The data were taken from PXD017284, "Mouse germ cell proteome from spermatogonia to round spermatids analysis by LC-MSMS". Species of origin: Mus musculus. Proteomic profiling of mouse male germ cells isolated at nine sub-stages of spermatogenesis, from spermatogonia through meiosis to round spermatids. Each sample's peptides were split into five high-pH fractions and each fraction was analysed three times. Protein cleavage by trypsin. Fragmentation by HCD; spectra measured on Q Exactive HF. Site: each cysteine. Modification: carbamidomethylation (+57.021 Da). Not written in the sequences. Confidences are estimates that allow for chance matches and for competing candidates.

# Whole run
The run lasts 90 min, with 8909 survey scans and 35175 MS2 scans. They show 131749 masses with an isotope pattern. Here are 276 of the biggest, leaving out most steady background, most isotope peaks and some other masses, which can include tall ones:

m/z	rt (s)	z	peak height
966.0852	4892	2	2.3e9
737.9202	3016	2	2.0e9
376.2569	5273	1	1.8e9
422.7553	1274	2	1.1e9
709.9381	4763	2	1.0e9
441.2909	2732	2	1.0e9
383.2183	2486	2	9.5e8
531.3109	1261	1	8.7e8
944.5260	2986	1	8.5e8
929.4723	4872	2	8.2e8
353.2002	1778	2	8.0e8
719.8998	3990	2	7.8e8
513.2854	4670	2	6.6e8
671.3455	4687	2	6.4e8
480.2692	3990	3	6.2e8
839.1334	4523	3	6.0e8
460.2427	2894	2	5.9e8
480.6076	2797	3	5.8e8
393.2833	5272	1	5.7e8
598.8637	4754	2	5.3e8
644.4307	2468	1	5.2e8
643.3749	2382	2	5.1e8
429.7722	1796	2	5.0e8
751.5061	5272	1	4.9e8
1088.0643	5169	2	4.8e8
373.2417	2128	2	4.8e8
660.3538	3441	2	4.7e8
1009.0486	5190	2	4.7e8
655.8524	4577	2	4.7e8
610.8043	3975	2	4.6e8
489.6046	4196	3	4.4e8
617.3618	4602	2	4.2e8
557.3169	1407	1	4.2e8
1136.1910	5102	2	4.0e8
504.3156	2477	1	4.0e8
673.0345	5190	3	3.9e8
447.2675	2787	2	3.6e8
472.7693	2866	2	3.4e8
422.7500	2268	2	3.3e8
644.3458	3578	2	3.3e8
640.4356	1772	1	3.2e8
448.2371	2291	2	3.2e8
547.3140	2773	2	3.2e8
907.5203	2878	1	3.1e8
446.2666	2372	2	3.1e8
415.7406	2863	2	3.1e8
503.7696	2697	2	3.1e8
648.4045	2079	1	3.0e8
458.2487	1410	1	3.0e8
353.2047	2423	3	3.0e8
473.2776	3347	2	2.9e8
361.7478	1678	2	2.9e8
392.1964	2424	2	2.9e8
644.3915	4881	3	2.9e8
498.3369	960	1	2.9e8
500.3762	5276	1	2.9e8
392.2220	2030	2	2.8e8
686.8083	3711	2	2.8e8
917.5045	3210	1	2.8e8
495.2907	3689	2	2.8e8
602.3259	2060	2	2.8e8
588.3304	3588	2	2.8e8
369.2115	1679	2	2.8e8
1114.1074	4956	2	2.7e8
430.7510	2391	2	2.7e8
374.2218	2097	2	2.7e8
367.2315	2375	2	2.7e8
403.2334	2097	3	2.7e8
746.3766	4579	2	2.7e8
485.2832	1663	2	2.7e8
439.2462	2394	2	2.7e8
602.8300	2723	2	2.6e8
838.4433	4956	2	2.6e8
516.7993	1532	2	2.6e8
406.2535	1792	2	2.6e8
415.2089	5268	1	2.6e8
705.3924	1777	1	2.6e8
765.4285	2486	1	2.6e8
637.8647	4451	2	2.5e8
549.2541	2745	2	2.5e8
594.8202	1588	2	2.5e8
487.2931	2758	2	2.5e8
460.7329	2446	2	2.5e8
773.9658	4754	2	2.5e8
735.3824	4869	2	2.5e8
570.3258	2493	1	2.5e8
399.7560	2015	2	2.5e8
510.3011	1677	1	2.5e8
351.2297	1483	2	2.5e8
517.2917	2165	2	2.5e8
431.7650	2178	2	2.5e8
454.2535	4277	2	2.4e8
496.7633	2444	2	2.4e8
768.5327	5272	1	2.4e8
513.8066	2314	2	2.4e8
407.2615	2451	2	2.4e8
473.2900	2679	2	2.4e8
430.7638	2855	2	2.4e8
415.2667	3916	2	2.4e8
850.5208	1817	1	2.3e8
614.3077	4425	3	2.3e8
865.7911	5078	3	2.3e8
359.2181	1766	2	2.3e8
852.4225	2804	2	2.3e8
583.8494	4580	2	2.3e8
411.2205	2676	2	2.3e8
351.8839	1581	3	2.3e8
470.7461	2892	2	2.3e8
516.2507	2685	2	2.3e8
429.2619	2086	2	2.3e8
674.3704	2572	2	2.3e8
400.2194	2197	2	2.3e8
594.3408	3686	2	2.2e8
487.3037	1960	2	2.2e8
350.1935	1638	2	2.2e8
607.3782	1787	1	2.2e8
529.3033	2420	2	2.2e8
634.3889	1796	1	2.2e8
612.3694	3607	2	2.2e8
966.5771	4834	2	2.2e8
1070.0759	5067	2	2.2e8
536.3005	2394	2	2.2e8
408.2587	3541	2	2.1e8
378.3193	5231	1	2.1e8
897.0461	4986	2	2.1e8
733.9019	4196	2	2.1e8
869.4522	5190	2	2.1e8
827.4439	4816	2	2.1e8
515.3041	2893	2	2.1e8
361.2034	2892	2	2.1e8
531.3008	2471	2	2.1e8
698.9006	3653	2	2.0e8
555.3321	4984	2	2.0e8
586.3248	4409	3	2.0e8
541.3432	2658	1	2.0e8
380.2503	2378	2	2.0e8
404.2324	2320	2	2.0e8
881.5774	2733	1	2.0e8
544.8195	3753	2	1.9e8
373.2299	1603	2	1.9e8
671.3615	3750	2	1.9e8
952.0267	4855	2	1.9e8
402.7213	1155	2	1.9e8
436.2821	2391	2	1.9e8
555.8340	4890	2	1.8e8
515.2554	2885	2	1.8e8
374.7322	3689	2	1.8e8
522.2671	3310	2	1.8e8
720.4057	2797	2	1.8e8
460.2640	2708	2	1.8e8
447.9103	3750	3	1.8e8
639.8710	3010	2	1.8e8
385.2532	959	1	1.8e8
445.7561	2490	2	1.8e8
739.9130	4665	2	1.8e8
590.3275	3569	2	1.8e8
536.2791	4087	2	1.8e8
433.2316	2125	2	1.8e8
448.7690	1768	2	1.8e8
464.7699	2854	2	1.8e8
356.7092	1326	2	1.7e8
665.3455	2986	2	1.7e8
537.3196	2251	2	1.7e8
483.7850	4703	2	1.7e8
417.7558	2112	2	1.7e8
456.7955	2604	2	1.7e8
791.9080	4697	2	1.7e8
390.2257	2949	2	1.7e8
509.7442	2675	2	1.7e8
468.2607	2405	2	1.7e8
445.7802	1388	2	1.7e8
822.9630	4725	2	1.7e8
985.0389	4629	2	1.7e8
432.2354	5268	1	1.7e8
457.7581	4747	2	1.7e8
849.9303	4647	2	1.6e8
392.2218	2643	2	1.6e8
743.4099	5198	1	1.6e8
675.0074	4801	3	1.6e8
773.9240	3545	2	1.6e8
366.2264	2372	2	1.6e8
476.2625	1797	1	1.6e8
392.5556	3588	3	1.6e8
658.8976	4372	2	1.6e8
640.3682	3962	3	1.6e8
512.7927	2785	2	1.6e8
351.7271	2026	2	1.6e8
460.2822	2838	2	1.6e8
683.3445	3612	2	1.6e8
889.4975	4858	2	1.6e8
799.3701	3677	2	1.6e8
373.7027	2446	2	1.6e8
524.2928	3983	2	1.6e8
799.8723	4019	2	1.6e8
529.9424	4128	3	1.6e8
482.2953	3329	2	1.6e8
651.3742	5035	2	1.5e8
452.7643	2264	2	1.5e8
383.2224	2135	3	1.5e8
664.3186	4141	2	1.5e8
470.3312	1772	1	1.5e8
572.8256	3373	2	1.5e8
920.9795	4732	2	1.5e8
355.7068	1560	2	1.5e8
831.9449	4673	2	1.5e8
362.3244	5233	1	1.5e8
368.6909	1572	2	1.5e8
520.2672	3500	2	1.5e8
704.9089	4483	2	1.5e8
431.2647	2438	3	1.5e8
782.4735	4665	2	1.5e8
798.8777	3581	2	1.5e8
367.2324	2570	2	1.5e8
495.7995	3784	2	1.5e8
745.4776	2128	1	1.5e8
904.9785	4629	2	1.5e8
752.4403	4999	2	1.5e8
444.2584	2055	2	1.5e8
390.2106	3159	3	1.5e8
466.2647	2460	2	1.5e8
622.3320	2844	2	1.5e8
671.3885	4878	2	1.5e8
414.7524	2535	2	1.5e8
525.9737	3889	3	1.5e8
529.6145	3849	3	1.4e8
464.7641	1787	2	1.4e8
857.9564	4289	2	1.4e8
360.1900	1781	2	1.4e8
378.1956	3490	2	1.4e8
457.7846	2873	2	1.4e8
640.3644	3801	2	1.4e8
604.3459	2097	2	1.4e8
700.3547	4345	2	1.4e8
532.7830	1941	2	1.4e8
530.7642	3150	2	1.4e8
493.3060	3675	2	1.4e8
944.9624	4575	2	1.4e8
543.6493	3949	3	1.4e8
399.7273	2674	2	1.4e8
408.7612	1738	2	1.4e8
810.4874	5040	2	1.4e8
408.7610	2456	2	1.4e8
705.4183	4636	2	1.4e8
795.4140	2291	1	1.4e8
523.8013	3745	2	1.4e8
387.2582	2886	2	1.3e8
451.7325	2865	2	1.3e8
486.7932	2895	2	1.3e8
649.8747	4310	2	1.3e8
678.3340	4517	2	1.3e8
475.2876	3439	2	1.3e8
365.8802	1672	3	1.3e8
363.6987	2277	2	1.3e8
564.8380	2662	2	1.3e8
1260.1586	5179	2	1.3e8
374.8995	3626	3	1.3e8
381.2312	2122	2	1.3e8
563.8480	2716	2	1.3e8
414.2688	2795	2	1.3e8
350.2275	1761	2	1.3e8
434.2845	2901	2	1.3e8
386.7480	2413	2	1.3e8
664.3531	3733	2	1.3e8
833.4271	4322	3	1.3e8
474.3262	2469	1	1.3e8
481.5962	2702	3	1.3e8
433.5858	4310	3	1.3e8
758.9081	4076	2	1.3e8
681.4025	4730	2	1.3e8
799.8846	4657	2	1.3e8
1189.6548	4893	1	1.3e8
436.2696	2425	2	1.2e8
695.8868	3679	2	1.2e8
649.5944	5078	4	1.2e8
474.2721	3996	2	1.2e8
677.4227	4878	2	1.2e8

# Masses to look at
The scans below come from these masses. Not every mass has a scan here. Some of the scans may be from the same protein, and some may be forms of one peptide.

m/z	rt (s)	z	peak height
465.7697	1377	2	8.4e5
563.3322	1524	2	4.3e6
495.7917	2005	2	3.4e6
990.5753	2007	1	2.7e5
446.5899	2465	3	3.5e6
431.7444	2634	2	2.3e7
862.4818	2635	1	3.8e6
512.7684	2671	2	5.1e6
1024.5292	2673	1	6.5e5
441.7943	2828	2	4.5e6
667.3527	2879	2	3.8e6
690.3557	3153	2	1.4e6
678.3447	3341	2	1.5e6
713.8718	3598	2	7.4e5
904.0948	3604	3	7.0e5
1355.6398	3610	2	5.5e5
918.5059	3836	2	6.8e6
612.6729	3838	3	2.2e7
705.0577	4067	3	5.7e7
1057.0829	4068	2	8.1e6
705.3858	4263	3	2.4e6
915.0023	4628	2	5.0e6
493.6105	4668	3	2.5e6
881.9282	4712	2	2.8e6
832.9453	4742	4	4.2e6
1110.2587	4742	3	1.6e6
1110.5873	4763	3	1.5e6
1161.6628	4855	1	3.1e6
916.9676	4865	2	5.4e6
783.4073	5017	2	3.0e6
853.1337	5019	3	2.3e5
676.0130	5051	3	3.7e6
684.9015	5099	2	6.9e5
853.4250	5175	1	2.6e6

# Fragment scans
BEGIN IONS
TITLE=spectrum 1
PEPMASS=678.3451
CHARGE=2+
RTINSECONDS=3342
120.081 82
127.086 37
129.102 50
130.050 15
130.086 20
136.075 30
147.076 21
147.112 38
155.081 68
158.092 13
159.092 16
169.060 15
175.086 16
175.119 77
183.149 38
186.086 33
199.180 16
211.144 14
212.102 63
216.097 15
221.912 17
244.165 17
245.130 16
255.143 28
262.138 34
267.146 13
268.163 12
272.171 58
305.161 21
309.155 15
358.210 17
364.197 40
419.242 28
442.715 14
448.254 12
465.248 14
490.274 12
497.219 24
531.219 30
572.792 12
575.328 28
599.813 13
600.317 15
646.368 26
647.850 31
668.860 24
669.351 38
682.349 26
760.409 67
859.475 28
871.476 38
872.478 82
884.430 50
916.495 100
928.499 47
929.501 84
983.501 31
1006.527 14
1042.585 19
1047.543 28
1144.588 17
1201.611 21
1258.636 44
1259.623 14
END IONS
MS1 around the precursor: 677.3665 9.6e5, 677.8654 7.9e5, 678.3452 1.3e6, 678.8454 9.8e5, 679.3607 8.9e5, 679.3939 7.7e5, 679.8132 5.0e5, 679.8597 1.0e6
Proposed peptides:
1. PGGPMGVNAGVFPR - confident, 99%
Protein: Decreased expression in renal and prostate cancer protein (Derpc, P0CG14)
Ions assigned:
- F immonium, 120.081
- a2, 127.086
- b2, 155.081
- y1-NH3, 158.092
- y1, 175.119
- internal NA, 186.086
- b3, 212.102
- internal FP, 245.130
- y2-NH3, 255.143
- y2, 272.171
- b4, 309.155
- y3, 419.242
- b6, 497.219
- y11^2, 572.792
- y5, 575.328
- y6, 646.368
- y7, 760.409
- y8, 859.475
- y9, 916.495
- y10, 1047.543
- y11, 1144.588
- y12, 1201.611
- y13, 1258.636

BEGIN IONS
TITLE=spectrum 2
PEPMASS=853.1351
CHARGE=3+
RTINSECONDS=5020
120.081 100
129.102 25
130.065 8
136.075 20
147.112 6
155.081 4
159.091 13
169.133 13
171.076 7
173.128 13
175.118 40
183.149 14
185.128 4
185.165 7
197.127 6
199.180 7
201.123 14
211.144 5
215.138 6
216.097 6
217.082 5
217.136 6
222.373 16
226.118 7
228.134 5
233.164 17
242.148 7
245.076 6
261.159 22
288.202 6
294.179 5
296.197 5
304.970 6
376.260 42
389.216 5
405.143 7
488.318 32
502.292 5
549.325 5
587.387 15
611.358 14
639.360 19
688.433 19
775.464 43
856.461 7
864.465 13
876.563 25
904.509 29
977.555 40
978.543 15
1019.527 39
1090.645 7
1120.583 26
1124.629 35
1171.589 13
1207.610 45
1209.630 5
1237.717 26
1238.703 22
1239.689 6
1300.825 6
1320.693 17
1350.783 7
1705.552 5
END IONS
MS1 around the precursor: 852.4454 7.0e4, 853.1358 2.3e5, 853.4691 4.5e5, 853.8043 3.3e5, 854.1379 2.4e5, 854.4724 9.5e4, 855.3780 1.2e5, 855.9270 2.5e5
Proposed peptides:
1. FLQLHPQIFLLSTDESTVSLLR - confident, 99%
Protein: Ubiquitin carboxyl-terminal hydrolase 40 (Usp40, Q8BWR4)
Ions assigned:
- F immonium, 120.081
- internal LS-CO, 173.128
- y1, 175.118
- internal LS, 201.123
- internal TD, 217.082
- internal PQ, 226.118
- a2, 233.164
- internal LQ, 242.148
- internal DE, 245.076
- b2, 261.159
- y2, 288.202
- b3, 389.216
- y4, 488.318
- y5, 587.387
- b5, 639.360
- y6, 688.433
- y7, 775.464
- b7, 864.465
- y8, 904.509
- b8, 977.555
- y9, 1019.527
- y10, 1120.583
- b9, 1124.629
- y11, 1207.610
- b10, 1237.717
- y12, 1320.693
- b11, 1350.783

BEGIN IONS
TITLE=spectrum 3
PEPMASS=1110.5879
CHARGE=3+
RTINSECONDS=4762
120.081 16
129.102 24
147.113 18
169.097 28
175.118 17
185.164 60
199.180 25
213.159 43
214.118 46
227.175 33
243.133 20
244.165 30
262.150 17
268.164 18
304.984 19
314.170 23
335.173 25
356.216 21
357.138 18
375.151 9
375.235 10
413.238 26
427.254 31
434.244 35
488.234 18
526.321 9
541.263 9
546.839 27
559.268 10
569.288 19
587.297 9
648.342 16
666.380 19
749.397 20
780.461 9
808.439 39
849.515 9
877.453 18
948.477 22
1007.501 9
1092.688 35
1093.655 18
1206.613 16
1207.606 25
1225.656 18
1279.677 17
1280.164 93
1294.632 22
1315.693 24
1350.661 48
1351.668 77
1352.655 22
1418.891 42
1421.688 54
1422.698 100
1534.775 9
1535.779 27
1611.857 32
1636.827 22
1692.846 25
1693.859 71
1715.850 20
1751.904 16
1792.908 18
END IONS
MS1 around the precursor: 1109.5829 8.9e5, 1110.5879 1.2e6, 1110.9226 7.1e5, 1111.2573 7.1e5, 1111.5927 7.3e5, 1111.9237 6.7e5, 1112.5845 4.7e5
Proposed peptides:
1. VLTGSELAPAVFFKEEPPRPLQN[Deamidated]NFIVGMK - fairly confident, 85%
2. anything else - doubtful, 15%
Protein: Scm polycomb group protein like 2 (Scml2, B1AVB3)
Ions assigned:
- F immonium, 120.081
- y1-H2O, 129.102
- y1, 147.113
- a2, 185.164
- b2, 213.159
- internal PAV, 268.164
- internal ELA, 314.170
- y3, 335.173
- internal TGSE, 375.151
- y4, 434.244
- b6-H2O, 569.288
- b6, 587.297
- y13-NH3^2, 749.397
- y7, 808.439
- b18-NH3^2, 948.477
- y22^2, 1280.164
- y23^2, 1315.693
- y14, 1611.857

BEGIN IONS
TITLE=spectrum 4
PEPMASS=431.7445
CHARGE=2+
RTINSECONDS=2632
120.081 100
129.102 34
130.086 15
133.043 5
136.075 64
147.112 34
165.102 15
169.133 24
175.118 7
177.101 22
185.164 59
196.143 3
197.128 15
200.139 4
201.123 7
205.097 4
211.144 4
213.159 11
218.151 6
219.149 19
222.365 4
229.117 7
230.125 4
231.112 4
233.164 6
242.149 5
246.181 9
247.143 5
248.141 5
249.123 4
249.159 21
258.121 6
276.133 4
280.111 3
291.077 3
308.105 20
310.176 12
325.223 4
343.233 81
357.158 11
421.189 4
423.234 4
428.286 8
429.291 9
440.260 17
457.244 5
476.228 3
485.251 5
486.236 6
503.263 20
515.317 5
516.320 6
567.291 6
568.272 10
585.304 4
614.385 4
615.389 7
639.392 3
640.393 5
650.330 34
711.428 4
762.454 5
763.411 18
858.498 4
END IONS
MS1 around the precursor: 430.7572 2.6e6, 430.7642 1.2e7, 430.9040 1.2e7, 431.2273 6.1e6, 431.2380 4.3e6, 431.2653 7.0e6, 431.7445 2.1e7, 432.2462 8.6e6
Proposed peptides:
1. VLFCPVK - confident, 99%
Protein: SUMO-activating enzyme subunit 1 (Sae1, Q9R1T2)
Ions assigned:
- F immonium, 120.081
- y1-H2O, 129.102
- y1-NH3, 130.086
- C(cam) immonium, 133.043
- y1, 147.112
- internal PV-CO, 169.133
- a2, 185.164
- internal PV, 197.128
- b2, 213.159
- y2, 246.181
- internal FC-CO, 280.111
- internal FC, 308.105
- y3-H2O, 325.223
- y3, 343.233
- internal CPV, 357.158
- internal LFC, 421.189
- precursor-NH3^2, 423.234
- y4-H2O, 485.251
- y4-NH3, 486.236
- y4, 503.263
- y5, 650.330
- y6, 763.411

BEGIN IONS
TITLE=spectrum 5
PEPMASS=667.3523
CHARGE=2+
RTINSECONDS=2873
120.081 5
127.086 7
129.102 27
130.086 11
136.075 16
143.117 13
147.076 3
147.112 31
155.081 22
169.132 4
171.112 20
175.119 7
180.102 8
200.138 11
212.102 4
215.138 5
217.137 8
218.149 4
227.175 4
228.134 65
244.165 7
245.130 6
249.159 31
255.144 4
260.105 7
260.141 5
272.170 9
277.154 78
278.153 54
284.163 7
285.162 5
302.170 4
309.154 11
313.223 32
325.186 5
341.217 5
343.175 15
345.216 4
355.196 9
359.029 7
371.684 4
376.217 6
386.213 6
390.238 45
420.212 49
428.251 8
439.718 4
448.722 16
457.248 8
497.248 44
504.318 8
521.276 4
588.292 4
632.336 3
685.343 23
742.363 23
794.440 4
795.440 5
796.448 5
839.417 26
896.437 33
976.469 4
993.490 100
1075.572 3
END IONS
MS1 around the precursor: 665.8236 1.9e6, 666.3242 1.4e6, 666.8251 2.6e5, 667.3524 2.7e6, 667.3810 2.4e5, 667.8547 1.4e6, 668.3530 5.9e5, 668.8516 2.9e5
Proposed peptides:
1. LGGLPGPGPMANPR - confident, 99%
Protein: Decreased expression in renal and prostate cancer protein (Derpc, P0CG14)
Ions assigned:
- internal PG-CO, 127.086
- a2, 143.117
- internal PG, 155.081
- b2, 171.112
- y1, 175.119
- a3, 200.138
- internal NP, 212.102
- b3, 228.134
- y2-NH3, 255.144
- y2, 272.170
- internal PGPG, 309.154
- a4, 313.223
- internal GGLP, 325.186
- b4, 341.217
- y7^2, 371.684
- y3, 386.213
- y8^2, 420.212
- y9^2, 448.722
- y4, 457.248
- y10^2, 497.248
- y5, 588.292
- y6, 685.343
- y7, 742.363
- y8, 839.417
- y9, 896.437
- y10-NH3, 976.469
- y10, 993.490

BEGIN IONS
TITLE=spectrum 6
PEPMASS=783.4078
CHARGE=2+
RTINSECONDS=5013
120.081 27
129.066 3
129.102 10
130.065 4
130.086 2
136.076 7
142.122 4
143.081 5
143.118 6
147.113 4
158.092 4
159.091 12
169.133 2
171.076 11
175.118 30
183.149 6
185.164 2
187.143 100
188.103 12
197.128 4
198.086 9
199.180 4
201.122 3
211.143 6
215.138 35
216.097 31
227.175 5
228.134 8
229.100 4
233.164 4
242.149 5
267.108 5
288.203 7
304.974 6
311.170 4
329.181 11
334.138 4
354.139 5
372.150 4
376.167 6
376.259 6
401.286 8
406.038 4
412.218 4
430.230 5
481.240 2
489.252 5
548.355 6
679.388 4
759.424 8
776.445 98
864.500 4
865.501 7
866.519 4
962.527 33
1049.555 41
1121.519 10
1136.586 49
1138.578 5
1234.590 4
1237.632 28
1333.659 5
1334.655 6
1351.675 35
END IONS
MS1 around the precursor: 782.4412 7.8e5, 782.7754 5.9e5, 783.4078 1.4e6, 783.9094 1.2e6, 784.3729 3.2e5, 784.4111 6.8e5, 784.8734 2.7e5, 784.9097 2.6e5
Proposed peptides:
1. TLNTSSWPMFLLR - confident, 99%
Protein: Scm polycomb group protein like 2 (Scml2, B1AVB3)
Ions assigned:
- F immonium, 120.081
- y1-NH3, 158.092
- W immonium, 159.091
- y1, 175.118
- a2, 187.143
- internal NT-CO, 188.103
- b2-H2O, 197.128
- internal NT-H2O, 198.086
- internal LL-CO, 199.180
- b2, 215.138
- internal NT, 216.097
- internal LL, 227.175
- internal LN, 228.134
- internal PM, 229.100
- y2, 288.203
- b3-H2O, 311.170
- b3, 329.181
- internal PMF, 376.167
- y3, 401.286
- b4-H2O, 412.218
- b4, 430.230
- internal PMFL, 489.252
- y4, 548.355
- y5, 679.388
- y6-NH3, 759.424
- y6, 776.445
- y7, 962.527
- y8, 1049.555
- y9, 1136.586
- y10, 1237.632
- y11-H2O, 1333.659
- y11-NH3, 1334.655
- y11, 1351.675

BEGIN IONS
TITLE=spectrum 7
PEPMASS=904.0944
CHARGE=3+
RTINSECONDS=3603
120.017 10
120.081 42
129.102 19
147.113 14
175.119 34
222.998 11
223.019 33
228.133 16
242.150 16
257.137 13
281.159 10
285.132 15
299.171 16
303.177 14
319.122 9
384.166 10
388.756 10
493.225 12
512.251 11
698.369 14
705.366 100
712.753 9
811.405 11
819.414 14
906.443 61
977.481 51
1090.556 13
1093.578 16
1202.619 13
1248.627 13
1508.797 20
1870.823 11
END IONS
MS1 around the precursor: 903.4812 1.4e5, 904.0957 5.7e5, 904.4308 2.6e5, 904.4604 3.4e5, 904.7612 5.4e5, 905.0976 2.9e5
Proposed peptides:
1. GTGSGGLNPNAFSQSSGTLASNPGTFQR - fairly confident, 90%
Protein: Decreased expression in renal and prostate cancer protein (Derpc, P0CG14)
Ions assigned:
- F immonium, 120.081
- y1, 175.119
- internal LN, 228.133
- y2, 303.177
- b7-H2O, 512.251
- y6, 705.366
- y7, 819.414
- y8, 906.443
- y9, 977.481
- y10, 1090.556
- y12, 1248.627

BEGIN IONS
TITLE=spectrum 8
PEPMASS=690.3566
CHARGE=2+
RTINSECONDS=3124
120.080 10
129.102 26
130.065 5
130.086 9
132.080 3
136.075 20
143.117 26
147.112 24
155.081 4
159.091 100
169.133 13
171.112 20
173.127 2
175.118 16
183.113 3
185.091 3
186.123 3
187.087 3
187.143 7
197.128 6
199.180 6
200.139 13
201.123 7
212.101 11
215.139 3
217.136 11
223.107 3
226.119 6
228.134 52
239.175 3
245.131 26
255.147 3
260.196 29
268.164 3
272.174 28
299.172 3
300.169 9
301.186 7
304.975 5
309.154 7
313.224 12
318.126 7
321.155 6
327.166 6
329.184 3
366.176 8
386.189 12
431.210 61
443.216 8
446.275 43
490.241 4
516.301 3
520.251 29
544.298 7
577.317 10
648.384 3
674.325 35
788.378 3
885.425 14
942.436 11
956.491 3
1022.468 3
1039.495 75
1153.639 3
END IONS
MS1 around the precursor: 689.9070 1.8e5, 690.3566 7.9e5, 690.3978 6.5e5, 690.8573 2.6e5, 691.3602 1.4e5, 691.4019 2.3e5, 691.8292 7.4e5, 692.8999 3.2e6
Proposed peptides:
1. GLGLPGPNPSPMSR - confident, 99%
Protein: Decreased expression in renal and prostate cancer protein (Derpc, P0CG14)
Ions assigned:
- a2, 143.117
- b2, 171.112
- y1, 175.118
- a3, 200.139
- b3, 228.134
- internal GLP, 268.164
- internal PNP, 309.154
- internal PGPN, 366.176
- y8^2, 443.216
- y4, 490.241
- y10^2, 520.251
- y6, 674.325
- y7, 788.378
- y8, 885.425
- y9, 942.436
- y10-NH3, 1022.468
- y10, 1039.495

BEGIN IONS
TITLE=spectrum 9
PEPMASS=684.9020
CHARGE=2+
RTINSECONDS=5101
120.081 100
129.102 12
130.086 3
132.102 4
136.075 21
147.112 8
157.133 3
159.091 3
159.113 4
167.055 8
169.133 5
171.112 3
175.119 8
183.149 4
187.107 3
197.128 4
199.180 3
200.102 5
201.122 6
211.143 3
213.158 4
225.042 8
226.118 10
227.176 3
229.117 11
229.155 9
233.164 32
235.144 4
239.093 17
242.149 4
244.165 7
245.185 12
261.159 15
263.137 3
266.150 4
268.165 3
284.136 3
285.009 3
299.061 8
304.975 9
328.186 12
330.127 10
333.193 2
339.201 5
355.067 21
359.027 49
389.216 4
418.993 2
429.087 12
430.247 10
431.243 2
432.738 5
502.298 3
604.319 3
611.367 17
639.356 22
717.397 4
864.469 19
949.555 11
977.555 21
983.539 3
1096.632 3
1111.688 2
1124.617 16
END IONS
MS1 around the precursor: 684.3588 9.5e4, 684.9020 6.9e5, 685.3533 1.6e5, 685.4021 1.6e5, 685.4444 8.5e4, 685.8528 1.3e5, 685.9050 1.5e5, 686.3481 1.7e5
Against scan 2, the neutral mass is about 1188.59 Da lighter. Shared peaks include that scan's b2, b3, b5, b7, b8 and b9. Moved by the same mass: scan 2's y12 to 132.102 (y1 here).
Proposed peptides:
1. FLQLHPQIFLL - confident, 99%
Protein: Ubiquitin carboxyl-terminal hydrolase 40 (Usp40, Q8BWR4)
Ions assigned:
- F immonium, 120.081
- y1, 132.102
- internal PQ, 226.118
- y2-H2O, 227.176
- a2, 233.164
- internal LQ, 242.149
- y2, 245.185
- b2, 261.159
- internal PQI, 339.201
- b3, 389.216
- b7^2, 432.738
- b4, 502.298
- y10^2, 611.367
- b5, 639.356
- b7, 864.469
- a8, 949.555
- b8, 977.555
- a9, 1096.632
- b9, 1124.617

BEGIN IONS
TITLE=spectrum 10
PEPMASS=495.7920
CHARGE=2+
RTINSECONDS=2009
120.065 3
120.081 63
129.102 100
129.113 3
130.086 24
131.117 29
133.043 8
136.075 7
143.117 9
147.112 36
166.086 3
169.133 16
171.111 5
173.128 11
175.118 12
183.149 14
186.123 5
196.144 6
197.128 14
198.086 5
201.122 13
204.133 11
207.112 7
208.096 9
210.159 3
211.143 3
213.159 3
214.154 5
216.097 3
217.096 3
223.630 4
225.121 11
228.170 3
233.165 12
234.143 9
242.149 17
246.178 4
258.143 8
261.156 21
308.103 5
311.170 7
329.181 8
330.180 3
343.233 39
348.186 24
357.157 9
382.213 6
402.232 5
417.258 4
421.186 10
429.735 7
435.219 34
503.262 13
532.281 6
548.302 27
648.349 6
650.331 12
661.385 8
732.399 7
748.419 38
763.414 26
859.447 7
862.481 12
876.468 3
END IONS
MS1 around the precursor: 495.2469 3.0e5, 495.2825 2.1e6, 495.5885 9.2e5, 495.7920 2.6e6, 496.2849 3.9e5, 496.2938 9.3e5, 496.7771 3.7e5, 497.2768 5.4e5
Against scan 4, this peptide measures about 128.09 Da heavier. The peaks in common include that scan's y1, y2, y3, y4, y5 and y6.
Proposed peptides:
1. KVLFCPVK - confident, 99%
Protein: SUMO-activating enzyme subunit 1 (Sae1, Q9R1T2)
Ions assigned:
- F immonium, 120.081
- y1-H2O, 129.102
- y1-NH3, 130.086
- C(cam) immonium, 133.043
- y1, 147.112
- b2-H2O, 210.159
- b2-NH3, 211.143
- b2, 228.170
- y2, 246.178
- y3, 343.233
- internal CPV, 357.157
- y6^2, 382.213
- internal LFC, 421.186
- y4, 503.262
- b5, 648.349
- y5, 650.331
- y6, 763.414
- y7, 862.481

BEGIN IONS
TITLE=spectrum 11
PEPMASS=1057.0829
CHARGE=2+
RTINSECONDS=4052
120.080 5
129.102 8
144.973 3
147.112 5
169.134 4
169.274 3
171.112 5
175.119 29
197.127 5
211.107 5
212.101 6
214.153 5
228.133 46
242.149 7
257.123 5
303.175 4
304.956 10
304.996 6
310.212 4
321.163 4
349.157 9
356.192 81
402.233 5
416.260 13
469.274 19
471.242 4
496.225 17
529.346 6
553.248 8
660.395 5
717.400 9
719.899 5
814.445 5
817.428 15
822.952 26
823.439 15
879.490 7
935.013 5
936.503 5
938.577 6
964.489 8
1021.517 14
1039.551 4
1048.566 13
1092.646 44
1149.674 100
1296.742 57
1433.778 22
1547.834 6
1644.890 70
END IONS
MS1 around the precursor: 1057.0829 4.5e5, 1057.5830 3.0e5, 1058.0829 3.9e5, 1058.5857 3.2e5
Proposed peptides:
1. VQQLPNHFGPGPVNVILQR - confident, 99%
Protein: Scm polycomb group protein like 2 (Scml2, B1AVB3)
Ions assigned:
- F immonium, 120.080
- internal PV-CO, 169.134
- y1, 175.119
- internal PV, 197.127
- b2-NH3, 211.107
- internal PN, 212.101
- internal QL-CO, 214.153
- b2, 228.133
- internal QL, 242.149
- internal QQ, 257.123
- y2, 303.175
- internal PNH, 349.157
- b3, 356.192
- y3, 416.260
- b4, 469.274
- internal PNHF, 496.225
- y4, 529.346
- internal PNHFG, 553.248
- y13^2, 717.400
- y15-NH3^2, 814.445
- b7, 817.428
- y15^2, 822.952
- y16^2, 879.490
- y17-NH3^2, 935.013
- a8, 936.503
- y8, 938.577
- b8, 964.489
- b9, 1021.517
- precursor-NH3^2, 1048.566
- y10, 1092.646
- y11, 1149.674
- y12, 1296.742
- y13, 1433.778
- y14, 1547.834
- y15, 1644.890

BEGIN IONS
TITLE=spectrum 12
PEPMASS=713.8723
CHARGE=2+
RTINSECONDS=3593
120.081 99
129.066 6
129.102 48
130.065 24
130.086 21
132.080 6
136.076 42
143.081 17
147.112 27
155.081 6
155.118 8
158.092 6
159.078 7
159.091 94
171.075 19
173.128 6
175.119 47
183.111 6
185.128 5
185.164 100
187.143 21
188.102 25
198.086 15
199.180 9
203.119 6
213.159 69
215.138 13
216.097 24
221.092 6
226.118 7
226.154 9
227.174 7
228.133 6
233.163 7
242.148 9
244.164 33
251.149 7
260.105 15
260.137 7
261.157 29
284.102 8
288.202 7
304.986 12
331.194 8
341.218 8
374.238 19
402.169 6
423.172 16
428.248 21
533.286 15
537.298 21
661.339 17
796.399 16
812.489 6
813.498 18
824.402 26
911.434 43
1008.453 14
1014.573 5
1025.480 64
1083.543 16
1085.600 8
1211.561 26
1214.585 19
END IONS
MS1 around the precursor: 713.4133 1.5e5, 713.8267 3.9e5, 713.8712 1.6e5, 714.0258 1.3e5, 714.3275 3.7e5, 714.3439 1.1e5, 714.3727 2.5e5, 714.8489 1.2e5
Proposed peptides:
1. IVMSTVCVYINK - confident, 99%
Protein: Scm polycomb group protein like 2 (Scml2, B1AVB3)
Ions assigned:
- y1-H2O, 129.102
- y1-NH3, 130.086
- Y immonium, 136.076
- y1, 147.112
- a2, 185.164
- b2, 213.159
- y2, 261.157
- y3, 374.238
- y4, 537.298
- y6, 796.399
- y9, 1083.543
- y10, 1214.585

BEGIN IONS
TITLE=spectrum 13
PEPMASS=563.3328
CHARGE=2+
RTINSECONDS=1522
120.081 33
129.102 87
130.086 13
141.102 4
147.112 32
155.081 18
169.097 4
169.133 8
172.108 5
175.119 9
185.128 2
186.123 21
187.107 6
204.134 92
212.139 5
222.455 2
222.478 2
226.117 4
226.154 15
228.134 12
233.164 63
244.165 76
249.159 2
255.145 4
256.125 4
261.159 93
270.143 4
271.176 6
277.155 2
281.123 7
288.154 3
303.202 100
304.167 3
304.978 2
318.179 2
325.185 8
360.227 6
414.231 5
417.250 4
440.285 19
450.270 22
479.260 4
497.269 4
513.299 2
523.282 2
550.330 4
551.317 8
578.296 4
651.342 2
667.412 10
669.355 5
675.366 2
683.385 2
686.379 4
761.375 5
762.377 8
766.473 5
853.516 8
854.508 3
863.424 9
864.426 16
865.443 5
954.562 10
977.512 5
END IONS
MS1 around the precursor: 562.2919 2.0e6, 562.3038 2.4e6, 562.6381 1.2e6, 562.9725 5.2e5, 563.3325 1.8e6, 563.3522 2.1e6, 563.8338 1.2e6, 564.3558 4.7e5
Proposed peptides:
1. [Carbamyl]-KTSVVQPVPK - fairly confident, 90%
Protein: Scm polycomb group protein like 2 (Scml2, B1AVB3)
Ions assigned:
- y1-H2O, 129.102
- y1-NH3, 130.086
- y1, 147.112
- b1, 172.108
- y2-H2O, 226.154
- y2, 244.165
- b2-H2O, 255.145
- b2-NH3, 256.125
- internal TSV-H2O, 270.143
- internal TSV, 288.154
- internal VQP, 325.185
- internal SVVQ, 414.231
- y4, 440.285
- y5-NH3, 551.317
- y6, 667.412
- b6-NH3, 669.355
- b6, 686.379
- y7, 766.473
- y8, 853.516
- y9, 954.562

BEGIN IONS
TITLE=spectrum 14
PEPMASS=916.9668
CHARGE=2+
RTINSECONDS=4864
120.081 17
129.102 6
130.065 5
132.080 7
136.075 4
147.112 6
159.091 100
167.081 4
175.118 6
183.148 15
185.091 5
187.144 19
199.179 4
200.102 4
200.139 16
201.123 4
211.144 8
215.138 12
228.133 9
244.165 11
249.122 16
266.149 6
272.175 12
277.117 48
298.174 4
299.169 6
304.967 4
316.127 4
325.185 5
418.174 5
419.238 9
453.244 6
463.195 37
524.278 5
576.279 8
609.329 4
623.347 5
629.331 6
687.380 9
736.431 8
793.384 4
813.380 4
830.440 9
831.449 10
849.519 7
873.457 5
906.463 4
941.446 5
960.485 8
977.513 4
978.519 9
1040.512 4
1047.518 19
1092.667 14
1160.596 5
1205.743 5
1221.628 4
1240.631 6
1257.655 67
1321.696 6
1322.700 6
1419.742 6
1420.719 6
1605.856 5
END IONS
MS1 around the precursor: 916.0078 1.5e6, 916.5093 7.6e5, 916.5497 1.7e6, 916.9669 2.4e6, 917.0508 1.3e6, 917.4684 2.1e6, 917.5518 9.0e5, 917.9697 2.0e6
Proposed peptides:
1. FEWLPISSWNQQVAK - confident, 99%
Protein: Ubiquitin carboxyl-terminal hydrolase 40 (Usp40, Q8BWR4)
Ions assigned:
- F immonium, 120.081
- y1-H2O, 129.102
- y1, 147.112
- W immonium, 159.091
- internal LP-CO, 183.148
- y2-H2O, 200.139
- y2-NH3, 201.123
- internal LP, 211.144
- internal QV, 228.133
- a2, 249.122
- b2, 277.117
- internal PIS, 298.174
- internal QVA, 299.169
- internal EW, 316.127
- b3, 463.195
- b4, 576.279
- y11^2, 629.331
- y6, 687.380
- b7, 873.457
- b8, 960.485
- y9, 1047.518
- y10, 1160.596
- y11-NH3, 1240.631
- y11, 1257.655

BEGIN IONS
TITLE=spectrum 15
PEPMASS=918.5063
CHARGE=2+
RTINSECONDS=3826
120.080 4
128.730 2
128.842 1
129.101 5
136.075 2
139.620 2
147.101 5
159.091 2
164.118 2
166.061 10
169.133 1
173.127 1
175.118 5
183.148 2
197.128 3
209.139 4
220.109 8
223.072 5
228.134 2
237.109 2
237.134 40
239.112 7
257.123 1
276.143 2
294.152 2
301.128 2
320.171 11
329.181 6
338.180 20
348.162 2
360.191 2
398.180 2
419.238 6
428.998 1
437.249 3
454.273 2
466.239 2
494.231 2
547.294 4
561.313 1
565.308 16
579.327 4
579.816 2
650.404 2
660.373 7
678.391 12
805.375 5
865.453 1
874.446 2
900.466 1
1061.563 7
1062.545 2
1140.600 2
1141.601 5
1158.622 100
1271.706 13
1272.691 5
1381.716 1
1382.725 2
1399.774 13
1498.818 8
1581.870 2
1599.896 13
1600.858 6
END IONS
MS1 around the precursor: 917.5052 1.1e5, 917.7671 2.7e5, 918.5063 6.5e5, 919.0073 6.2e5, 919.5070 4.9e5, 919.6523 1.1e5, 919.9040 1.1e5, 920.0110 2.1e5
Proposed peptides:
1. VHTVQLPPVNSASFALR - confident, 99%
Protein: Scm polycomb group protein like 2 (Scml2, B1AVB3)
Ions assigned:
- F immonium, 120.080
- internal PV-CO, 169.133
- y1, 175.118
- internal PV, 197.128
- a2, 209.139
- internal VQ, 228.134
- b2, 237.134
- internal HT, 239.112
- b3-H2O, 320.171
- internal TVQ, 329.181
- b3, 338.180
- b4-H2O, 419.238
- b4, 437.249
- internal HTVQ, 466.239
- b5-H2O, 547.294
- b5, 565.308
- y11^2, 579.816
- b6-H2O, 660.373
- b6, 678.391
- y8, 865.453
- y10, 1061.563
- y11-H2O, 1140.600
- y11-NH3, 1141.601
- y11, 1158.622
- y12, 1271.706
- y13-NH3, 1382.725
- y13, 1399.774
- y14, 1498.818
- y15-H2O, 1581.870
- y15, 1599.896

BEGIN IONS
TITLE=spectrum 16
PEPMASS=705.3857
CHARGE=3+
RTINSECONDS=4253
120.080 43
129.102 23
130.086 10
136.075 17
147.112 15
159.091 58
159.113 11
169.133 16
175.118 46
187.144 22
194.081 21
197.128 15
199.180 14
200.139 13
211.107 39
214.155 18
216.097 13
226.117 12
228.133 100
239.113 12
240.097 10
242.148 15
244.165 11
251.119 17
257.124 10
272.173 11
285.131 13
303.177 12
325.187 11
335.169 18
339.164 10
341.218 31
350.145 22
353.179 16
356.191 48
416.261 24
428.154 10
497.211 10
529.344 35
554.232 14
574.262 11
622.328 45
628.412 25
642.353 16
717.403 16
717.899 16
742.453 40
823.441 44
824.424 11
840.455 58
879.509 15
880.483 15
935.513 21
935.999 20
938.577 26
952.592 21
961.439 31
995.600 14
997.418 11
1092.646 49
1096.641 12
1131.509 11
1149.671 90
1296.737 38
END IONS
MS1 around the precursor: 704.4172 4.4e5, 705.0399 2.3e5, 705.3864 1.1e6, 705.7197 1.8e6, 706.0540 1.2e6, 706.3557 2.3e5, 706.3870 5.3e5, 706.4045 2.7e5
Relative to scan 11, this peptide measures about 0.98 Da heavier. Shared peaks include scan 11's y2, y3, y4, y8, y10, y11, y12 and y13^2. Shifted by that mass, divided by the ion's charge: that scan's y15^2 to 823.441.
Proposed peptides:
1. VQQLPN[Deamidated]HFGPGPVNVILQR - fairly confident, 95%
Protein: Scm polycomb group protein like 2 (Scml2, B1AVB3)
Ions assigned:
- F immonium, 120.080
- internal PV-CO, 169.133
- y1, 175.118
- internal PV, 197.128
- a2, 200.139
- b2-NH3, 211.107
- internal QL-CO, 214.155
- b2, 228.133
- internal QL, 242.148
- internal QQ, 257.124
- internal HF, 285.131
- y2, 303.177
- b3-NH3, 339.164
- internal PN[Deamidated]H, 350.145
- b3, 356.191
- y3, 416.261
- internal PN[Deamidated]HF, 497.211
- y4, 529.344
- internal PN[Deamidated]HFG, 554.232
- y5, 628.412
- y13^2, 717.403
- y13^2 isotope, 717.899
- y6, 742.453
- y15^2, 823.441
- y8, 938.577
- y9, 995.600
- y10, 1092.646
- y11, 1149.671
- y12, 1296.737

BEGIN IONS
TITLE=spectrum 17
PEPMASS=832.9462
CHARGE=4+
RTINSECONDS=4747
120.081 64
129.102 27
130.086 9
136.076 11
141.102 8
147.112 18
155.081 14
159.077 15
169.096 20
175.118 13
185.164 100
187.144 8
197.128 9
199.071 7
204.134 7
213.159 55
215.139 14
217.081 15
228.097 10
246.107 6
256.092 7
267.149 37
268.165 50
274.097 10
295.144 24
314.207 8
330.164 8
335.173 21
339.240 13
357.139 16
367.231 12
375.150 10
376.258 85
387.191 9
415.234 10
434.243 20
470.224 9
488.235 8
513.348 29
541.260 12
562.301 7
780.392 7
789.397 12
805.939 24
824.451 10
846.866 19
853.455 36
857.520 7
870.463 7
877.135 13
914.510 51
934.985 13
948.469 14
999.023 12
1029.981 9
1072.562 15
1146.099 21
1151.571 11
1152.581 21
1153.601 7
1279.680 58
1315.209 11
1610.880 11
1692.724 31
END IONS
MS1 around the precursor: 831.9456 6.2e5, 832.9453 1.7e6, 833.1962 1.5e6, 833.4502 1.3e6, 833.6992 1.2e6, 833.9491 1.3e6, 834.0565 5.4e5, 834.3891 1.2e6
Compared with scan 3, the neutral mass is about 0.99 Da lighter. Shared peaks include that scan's b2, y1, y3 and y4. Shifted by that mass, divided by the ion's charge: that scan's y14 to 1610.880, y22^2 to 1279.680, y23^2 to 1315.209.
Proposed peptides:
1. VLTGSELAPAVFFKEEPPRPLQNNFIVGMK - fairly confident, 90%
Protein: Scm polycomb group protein like 2 (Scml2, B1AVB3)
Ions assigned:
- F immonium, 120.081
- y1-H2O, 129.102
- y1-NH3, 130.086
- internal AP-CO, 141.102
- y1, 147.112
- internal TG, 159.077
- internal AP, 169.096
- a2, 185.164
- internal LT-CO, 187.144
- internal LT-H2O, 197.128
- internal SE-H2O, 199.071
- b2, 213.159
- internal LT, 215.139
- internal SE, 217.081
- internal TGS-H2O, 228.097
- internal TGS, 246.107
- internal FF-CO, 267.149
- internal PAV, 268.165
- internal FF, 295.144
- b3, 314.207
- internal SEL, 330.164
- y3, 335.173
- internal TGSE, 375.150
- internal PAVF, 415.234
- y4, 434.243
- internal PAVFF, 562.301
- y14^2, 805.939
- y22^3, 853.455
- y15^2, 870.463
- y23^3, 877.135
- y16^2, 934.985
- y17^2, 999.023
- y18^2, 1072.562
- y19^2, 1146.099
- y22^2, 1279.680
- y23^2, 1315.209
- y14, 1610.880

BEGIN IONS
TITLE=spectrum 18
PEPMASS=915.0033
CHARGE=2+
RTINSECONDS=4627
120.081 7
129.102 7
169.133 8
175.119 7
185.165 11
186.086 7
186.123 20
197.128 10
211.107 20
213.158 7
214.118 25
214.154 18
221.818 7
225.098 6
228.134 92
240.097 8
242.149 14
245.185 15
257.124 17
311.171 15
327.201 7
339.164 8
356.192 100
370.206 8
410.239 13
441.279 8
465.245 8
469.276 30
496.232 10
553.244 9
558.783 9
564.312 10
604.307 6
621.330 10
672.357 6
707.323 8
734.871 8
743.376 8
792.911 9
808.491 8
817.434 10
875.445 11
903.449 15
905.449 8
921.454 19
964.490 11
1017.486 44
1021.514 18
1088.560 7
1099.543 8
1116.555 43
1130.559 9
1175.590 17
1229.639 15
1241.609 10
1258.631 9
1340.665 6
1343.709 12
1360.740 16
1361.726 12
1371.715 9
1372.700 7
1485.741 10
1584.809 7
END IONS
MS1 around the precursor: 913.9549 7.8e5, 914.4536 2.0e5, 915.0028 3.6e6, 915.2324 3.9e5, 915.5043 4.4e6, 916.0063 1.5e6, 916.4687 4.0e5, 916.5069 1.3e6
Compared with scan 11, this peptide measures about 284.16 Da lighter. The peaks in common include scan 11's b2, b3, b4, b7, b8 and b9. Moved by the same mass: that scan's y4 to 245.185 (y2 here), y10 to 808.491 (y8 here), y15 to 1360.740 (y13 here).
Proposed peptides:
1. VQQLPNHFGPGPVNVIL - confident, 99%
Protein: Scm polycomb group protein like 2 (Scml2, B1AVB3)
Ions assigned:
- F immonium, 120.081
- internal PV-CO, 169.133
- internal VI-CO, 185.165
- internal VN-CO, 186.123
- internal PV, 197.128
- b2-NH3, 211.107
- internal VI, 213.158
- internal VN, 214.118
- internal QL-CO, 214.154
- b2, 228.134
- internal QL, 242.149
- y2, 245.185
- internal QQ, 257.124
- internal PVN, 311.171
- internal NVI, 327.201
- b3-NH3, 339.164
- b3, 356.192
- internal QQL, 370.206
- internal PVNV, 410.239
- y4-NH3, 441.279
- internal PGPVN, 465.245
- b4, 469.276
- internal PNHF, 496.232
- internal PGPVNV, 564.312
- y13-NH3^2, 672.357
- b14-NH3^2, 734.871
- b14^2, 743.376
- b15^2, 792.911
- y8, 808.491
- b7, 817.434
- b8, 964.490
- b9, 1021.514
- b11, 1175.590
- y13-NH3, 1343.709
- y13, 1360.740
- b13, 1371.715
- b14, 1485.741
- b15, 1584.809

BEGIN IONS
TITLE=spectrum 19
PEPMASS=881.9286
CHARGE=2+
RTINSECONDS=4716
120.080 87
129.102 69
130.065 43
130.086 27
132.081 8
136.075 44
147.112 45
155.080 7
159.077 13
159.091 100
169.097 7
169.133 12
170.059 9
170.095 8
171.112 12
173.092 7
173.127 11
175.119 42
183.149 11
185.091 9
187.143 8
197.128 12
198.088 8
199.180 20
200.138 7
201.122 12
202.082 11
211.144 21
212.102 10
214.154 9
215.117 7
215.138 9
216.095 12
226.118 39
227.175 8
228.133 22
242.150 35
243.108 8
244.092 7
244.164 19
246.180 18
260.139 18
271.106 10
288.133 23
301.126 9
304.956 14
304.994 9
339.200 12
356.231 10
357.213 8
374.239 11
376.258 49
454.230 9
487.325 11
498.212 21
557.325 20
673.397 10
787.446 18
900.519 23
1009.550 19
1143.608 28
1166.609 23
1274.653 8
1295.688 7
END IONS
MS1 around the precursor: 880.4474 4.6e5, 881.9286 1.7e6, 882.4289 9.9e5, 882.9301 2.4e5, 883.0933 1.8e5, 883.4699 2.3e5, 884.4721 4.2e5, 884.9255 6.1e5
Proposed peptides:
1. WTNSMNELNWLQVK - confident, 99%
Protein: Ubiquitin carboxyl-terminal hydrolase 40 (Usp40, Q8BWR4)
Ions assigned:
- y1-H2O, 129.102
- y1-NH3, 130.086
- y1, 147.112
- W immonium, 159.091
- y2, 246.180
- a2, 260.139
- b2, 288.133
- y3-NH3, 357.213
- y3, 374.239
- y4, 487.325
- y5, 673.397
- y6, 787.446
- y7, 900.519
- y9, 1143.608
- y10, 1274.653

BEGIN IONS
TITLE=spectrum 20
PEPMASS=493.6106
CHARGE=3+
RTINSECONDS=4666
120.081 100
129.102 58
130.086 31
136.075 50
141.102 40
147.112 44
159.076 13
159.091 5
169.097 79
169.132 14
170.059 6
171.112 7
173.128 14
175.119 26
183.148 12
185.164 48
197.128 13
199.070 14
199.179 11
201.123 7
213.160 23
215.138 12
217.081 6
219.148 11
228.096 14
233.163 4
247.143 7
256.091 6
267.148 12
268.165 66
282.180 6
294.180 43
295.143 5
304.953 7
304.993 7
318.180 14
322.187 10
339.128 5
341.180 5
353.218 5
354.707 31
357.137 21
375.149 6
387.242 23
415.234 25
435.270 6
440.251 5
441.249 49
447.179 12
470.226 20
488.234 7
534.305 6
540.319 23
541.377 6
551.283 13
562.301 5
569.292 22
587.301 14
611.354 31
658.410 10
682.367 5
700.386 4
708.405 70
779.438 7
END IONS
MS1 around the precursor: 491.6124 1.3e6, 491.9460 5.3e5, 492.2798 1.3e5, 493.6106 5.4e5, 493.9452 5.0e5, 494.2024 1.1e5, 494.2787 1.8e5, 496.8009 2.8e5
Compared with scan 17, this peptide measures about 1849.95 Da lighter. The peaks in common include that scan's b2 and y1. Shifted by that mass, divided by the ion's charge: that scan's y22^2 to 354.707 (y6^2 here).
Proposed peptides:
1. VLTGSELAPAVFFK - confident, 99%
Protein: Scm polycomb group protein like 2 (Scml2, B1AVB3)
Ions assigned:
- F immonium, 120.081
- y1-H2O, 129.102
- y1-NH3, 130.086
- internal AP-CO, 141.102
- y1, 147.112
- internal TG, 159.076
- internal AP, 169.097
- internal AV, 171.112
- a2, 185.164
- internal LT-H2O, 197.128
- internal SE-H2O, 199.070
- b2, 213.160
- internal LT, 215.138
- internal SE, 217.081
- internal VF-CO, 219.148
- internal VF, 247.143
- internal FF-CO, 267.148
- internal PAV, 268.165
- internal LAP, 282.180
- y2, 294.180
- internal FF, 295.143
- internal AVF, 318.180
- b4-H2O, 353.218
- y6^2, 354.707
- internal TGSE, 375.149
- internal PAVF, 415.234
- b5-H2O, 440.251
- y3, 441.249
- y4, 540.319
- internal PAVFF, 562.301
- b6-H2O, 569.292
- b6, 587.301
- y5, 611.354
- b7, 700.386
- y6, 708.405
- y7, 779.438

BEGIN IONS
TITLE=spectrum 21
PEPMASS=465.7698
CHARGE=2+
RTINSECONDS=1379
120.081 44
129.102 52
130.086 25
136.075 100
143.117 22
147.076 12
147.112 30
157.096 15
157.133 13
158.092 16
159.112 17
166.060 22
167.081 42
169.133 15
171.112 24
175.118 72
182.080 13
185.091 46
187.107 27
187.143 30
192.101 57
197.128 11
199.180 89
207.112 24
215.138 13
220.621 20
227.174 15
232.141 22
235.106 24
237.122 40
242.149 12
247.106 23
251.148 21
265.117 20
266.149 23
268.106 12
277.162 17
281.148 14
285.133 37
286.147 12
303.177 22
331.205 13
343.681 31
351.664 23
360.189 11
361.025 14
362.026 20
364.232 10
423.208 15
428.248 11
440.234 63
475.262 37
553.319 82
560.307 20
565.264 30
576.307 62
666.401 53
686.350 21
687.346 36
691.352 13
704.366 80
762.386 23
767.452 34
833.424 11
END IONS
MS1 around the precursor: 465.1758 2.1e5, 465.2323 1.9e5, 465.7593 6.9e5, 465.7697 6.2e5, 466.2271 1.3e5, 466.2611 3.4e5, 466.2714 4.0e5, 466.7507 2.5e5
Proposed peptides:
1. LIQTGSVGR - confident, 99%
Protein: SUMO-activating enzyme subunit 1 (Sae1, Q9R1T2)
Ions assigned:
- y1-NH3, 158.092
- y1, 175.118
- a2, 199.180
- b2, 227.174
- y2, 232.141
- y3, 331.205
- y7-H2O^2, 343.681
- y5, 475.262
- y6, 576.307
- y7-H2O, 686.350
- y7-NH3, 687.346
- y7, 704.366

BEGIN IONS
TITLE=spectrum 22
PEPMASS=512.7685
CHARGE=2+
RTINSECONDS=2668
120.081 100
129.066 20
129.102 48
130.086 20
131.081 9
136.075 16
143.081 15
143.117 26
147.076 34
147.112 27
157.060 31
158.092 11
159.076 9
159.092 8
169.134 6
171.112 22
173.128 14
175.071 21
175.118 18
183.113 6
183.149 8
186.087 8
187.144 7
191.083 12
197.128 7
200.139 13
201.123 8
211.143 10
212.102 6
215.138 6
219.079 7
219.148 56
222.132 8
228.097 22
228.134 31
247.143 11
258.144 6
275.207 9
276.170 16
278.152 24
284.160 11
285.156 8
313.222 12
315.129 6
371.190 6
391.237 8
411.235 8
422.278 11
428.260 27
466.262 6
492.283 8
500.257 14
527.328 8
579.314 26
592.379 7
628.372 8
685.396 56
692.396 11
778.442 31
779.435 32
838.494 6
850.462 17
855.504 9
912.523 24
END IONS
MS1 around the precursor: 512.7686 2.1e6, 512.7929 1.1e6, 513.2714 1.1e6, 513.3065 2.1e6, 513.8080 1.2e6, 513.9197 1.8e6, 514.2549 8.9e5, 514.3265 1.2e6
Proposed peptides:
1. SSASLSTLMK - confident, 99%
Protein: Scm polycomb group protein like 2 (Scml2, B1AVB3)
Ions assigned:
- y1-H2O, 129.102
- y1-NH3, 130.086
- a2, 147.076
- y1, 147.112
- b2-H2O, 157.060
- b2, 175.071
- b3-H2O, 228.097
- y2, 278.152
- b4-H2O, 315.129
- y3, 391.237
- y4, 492.283
- y5, 579.314
- y6, 692.396
- y7, 779.435
- y8, 850.462

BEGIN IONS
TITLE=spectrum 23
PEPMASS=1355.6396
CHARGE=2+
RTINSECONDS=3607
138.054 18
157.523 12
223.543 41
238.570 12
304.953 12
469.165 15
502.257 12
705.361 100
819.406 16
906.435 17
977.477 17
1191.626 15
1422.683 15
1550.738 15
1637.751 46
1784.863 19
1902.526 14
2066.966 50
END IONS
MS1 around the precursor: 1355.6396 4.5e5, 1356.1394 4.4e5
The same neutral mass as scan 7, at another charge and at about the same time. Recurring here: that scan's y6, y7, y8 and y9.
Proposed peptides:
1. GTGSGGLNPNAFSQSSGTLASNPGTFQR - fairly confident, 90%
Protein: Decreased expression in renal and prostate cancer protein (Derpc, P0CG14)
Ions assigned:
- y6, 705.361
- y7, 819.406
- y8, 906.435
- y9, 977.477
- y14, 1422.683
- y15, 1550.738
- y16, 1637.751
- y17, 1784.863
- y20, 2066.966

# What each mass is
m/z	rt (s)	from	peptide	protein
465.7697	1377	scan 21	LIQTGSVGR	Sae1
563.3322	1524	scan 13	[Carbamyl]-KTSVVQPVPK	Scml2
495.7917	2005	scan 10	KVLFCPVK	Sae1
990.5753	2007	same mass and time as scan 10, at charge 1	KVLFCPVK	Sae1
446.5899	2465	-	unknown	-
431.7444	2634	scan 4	VLFCPVK	Sae1
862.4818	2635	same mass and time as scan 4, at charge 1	VLFCPVK	Sae1
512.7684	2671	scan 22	SSASLSTLMK	Scml2
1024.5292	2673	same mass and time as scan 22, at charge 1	SSASLSTLMK	Scml2
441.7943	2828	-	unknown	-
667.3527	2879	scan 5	LGGLPGPGPMANPR	Derpc
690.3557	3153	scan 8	GLGLPGPNPSPMSR	Derpc
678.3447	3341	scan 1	PGGPMGVNAGVFPR	Derpc
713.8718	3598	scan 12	IVMSTVCVYINK	Scml2
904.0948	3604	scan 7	GTGSGGLNPNAFSQSSGTLASNPGTFQR	Derpc
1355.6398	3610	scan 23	GTGSGGLNPNAFSQSSGTLASNPGTFQR	Derpc
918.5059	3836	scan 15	VHTVQLPPVNSASFALR	Scml2
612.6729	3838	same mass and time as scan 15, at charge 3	VHTVQLPPVNSASFALR	Scml2
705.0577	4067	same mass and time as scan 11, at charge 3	VQQLPNHFGPGPVNVILQR	Scml2
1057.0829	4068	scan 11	VQQLPNHFGPGPVNVILQR	Scml2
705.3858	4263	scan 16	VQQLPN[Deamidated]HFGPGPVNVILQR	Scml2
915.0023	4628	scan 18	VQQLPNHFGPGPVNVIL	Scml2
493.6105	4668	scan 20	VLTGSELAPAVFFK	Scml2
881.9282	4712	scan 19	WTNSMNELNWLQVK	Usp40
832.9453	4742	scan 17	VLTGSELAPAVFFKEEPPRPLQNNFIVGMK	Scml2
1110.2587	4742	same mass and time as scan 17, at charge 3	VLTGSELAPAVFFKEEPPRPLQNNFIVGMK	Scml2
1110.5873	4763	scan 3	VLTGSELAPAVFFKEEPPRPLQN[Deamidated]NFIVGMK	Scml2
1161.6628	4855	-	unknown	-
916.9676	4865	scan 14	FEWLPISSWNQQVAK	Usp40
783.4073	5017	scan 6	TLNTSSWPMFLLR	Scml2
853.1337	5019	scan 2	FLQLHPQIFLLSTDESTVSLLR	Usp40
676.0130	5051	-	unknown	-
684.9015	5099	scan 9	FLQLHPQIFLL	Usp40
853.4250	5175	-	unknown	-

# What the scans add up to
- Scans 1, 5, 7, 8 and 23: 4 peptides of Decreased expression in renal and prostate cancer protein (Derpc, P0CG14). These scans cover residues 139-152, 327-340 and 355-396 of its 533 residues.
- Scans 2, 9, 14 and 19: 4 peptides of Ubiquitin carboxyl-terminal hydrolase 40 (Usp40, Q8BWR4). These scans cover residues 391-412, 742-755 and 1127-1141 of its 1235 residues.
- Scans 3, 6, 11, 12, 13, 15, 16, 17, 18, 20 and 22: 9 peptides of Scm polycomb group protein like 2 (Scml2, B1AVB3). These scans cover residues 112-154, 651-660, 709-718, 732-743, 756-774 and 811-827 of its 969 residues.
- Scans 4, 10 and 21: 3 peptides of SUMO-activating enzyme subunit 1 (Sae1, Q9R1T2). These scans cover residues 85-93 and 214-221 of its 350 residues.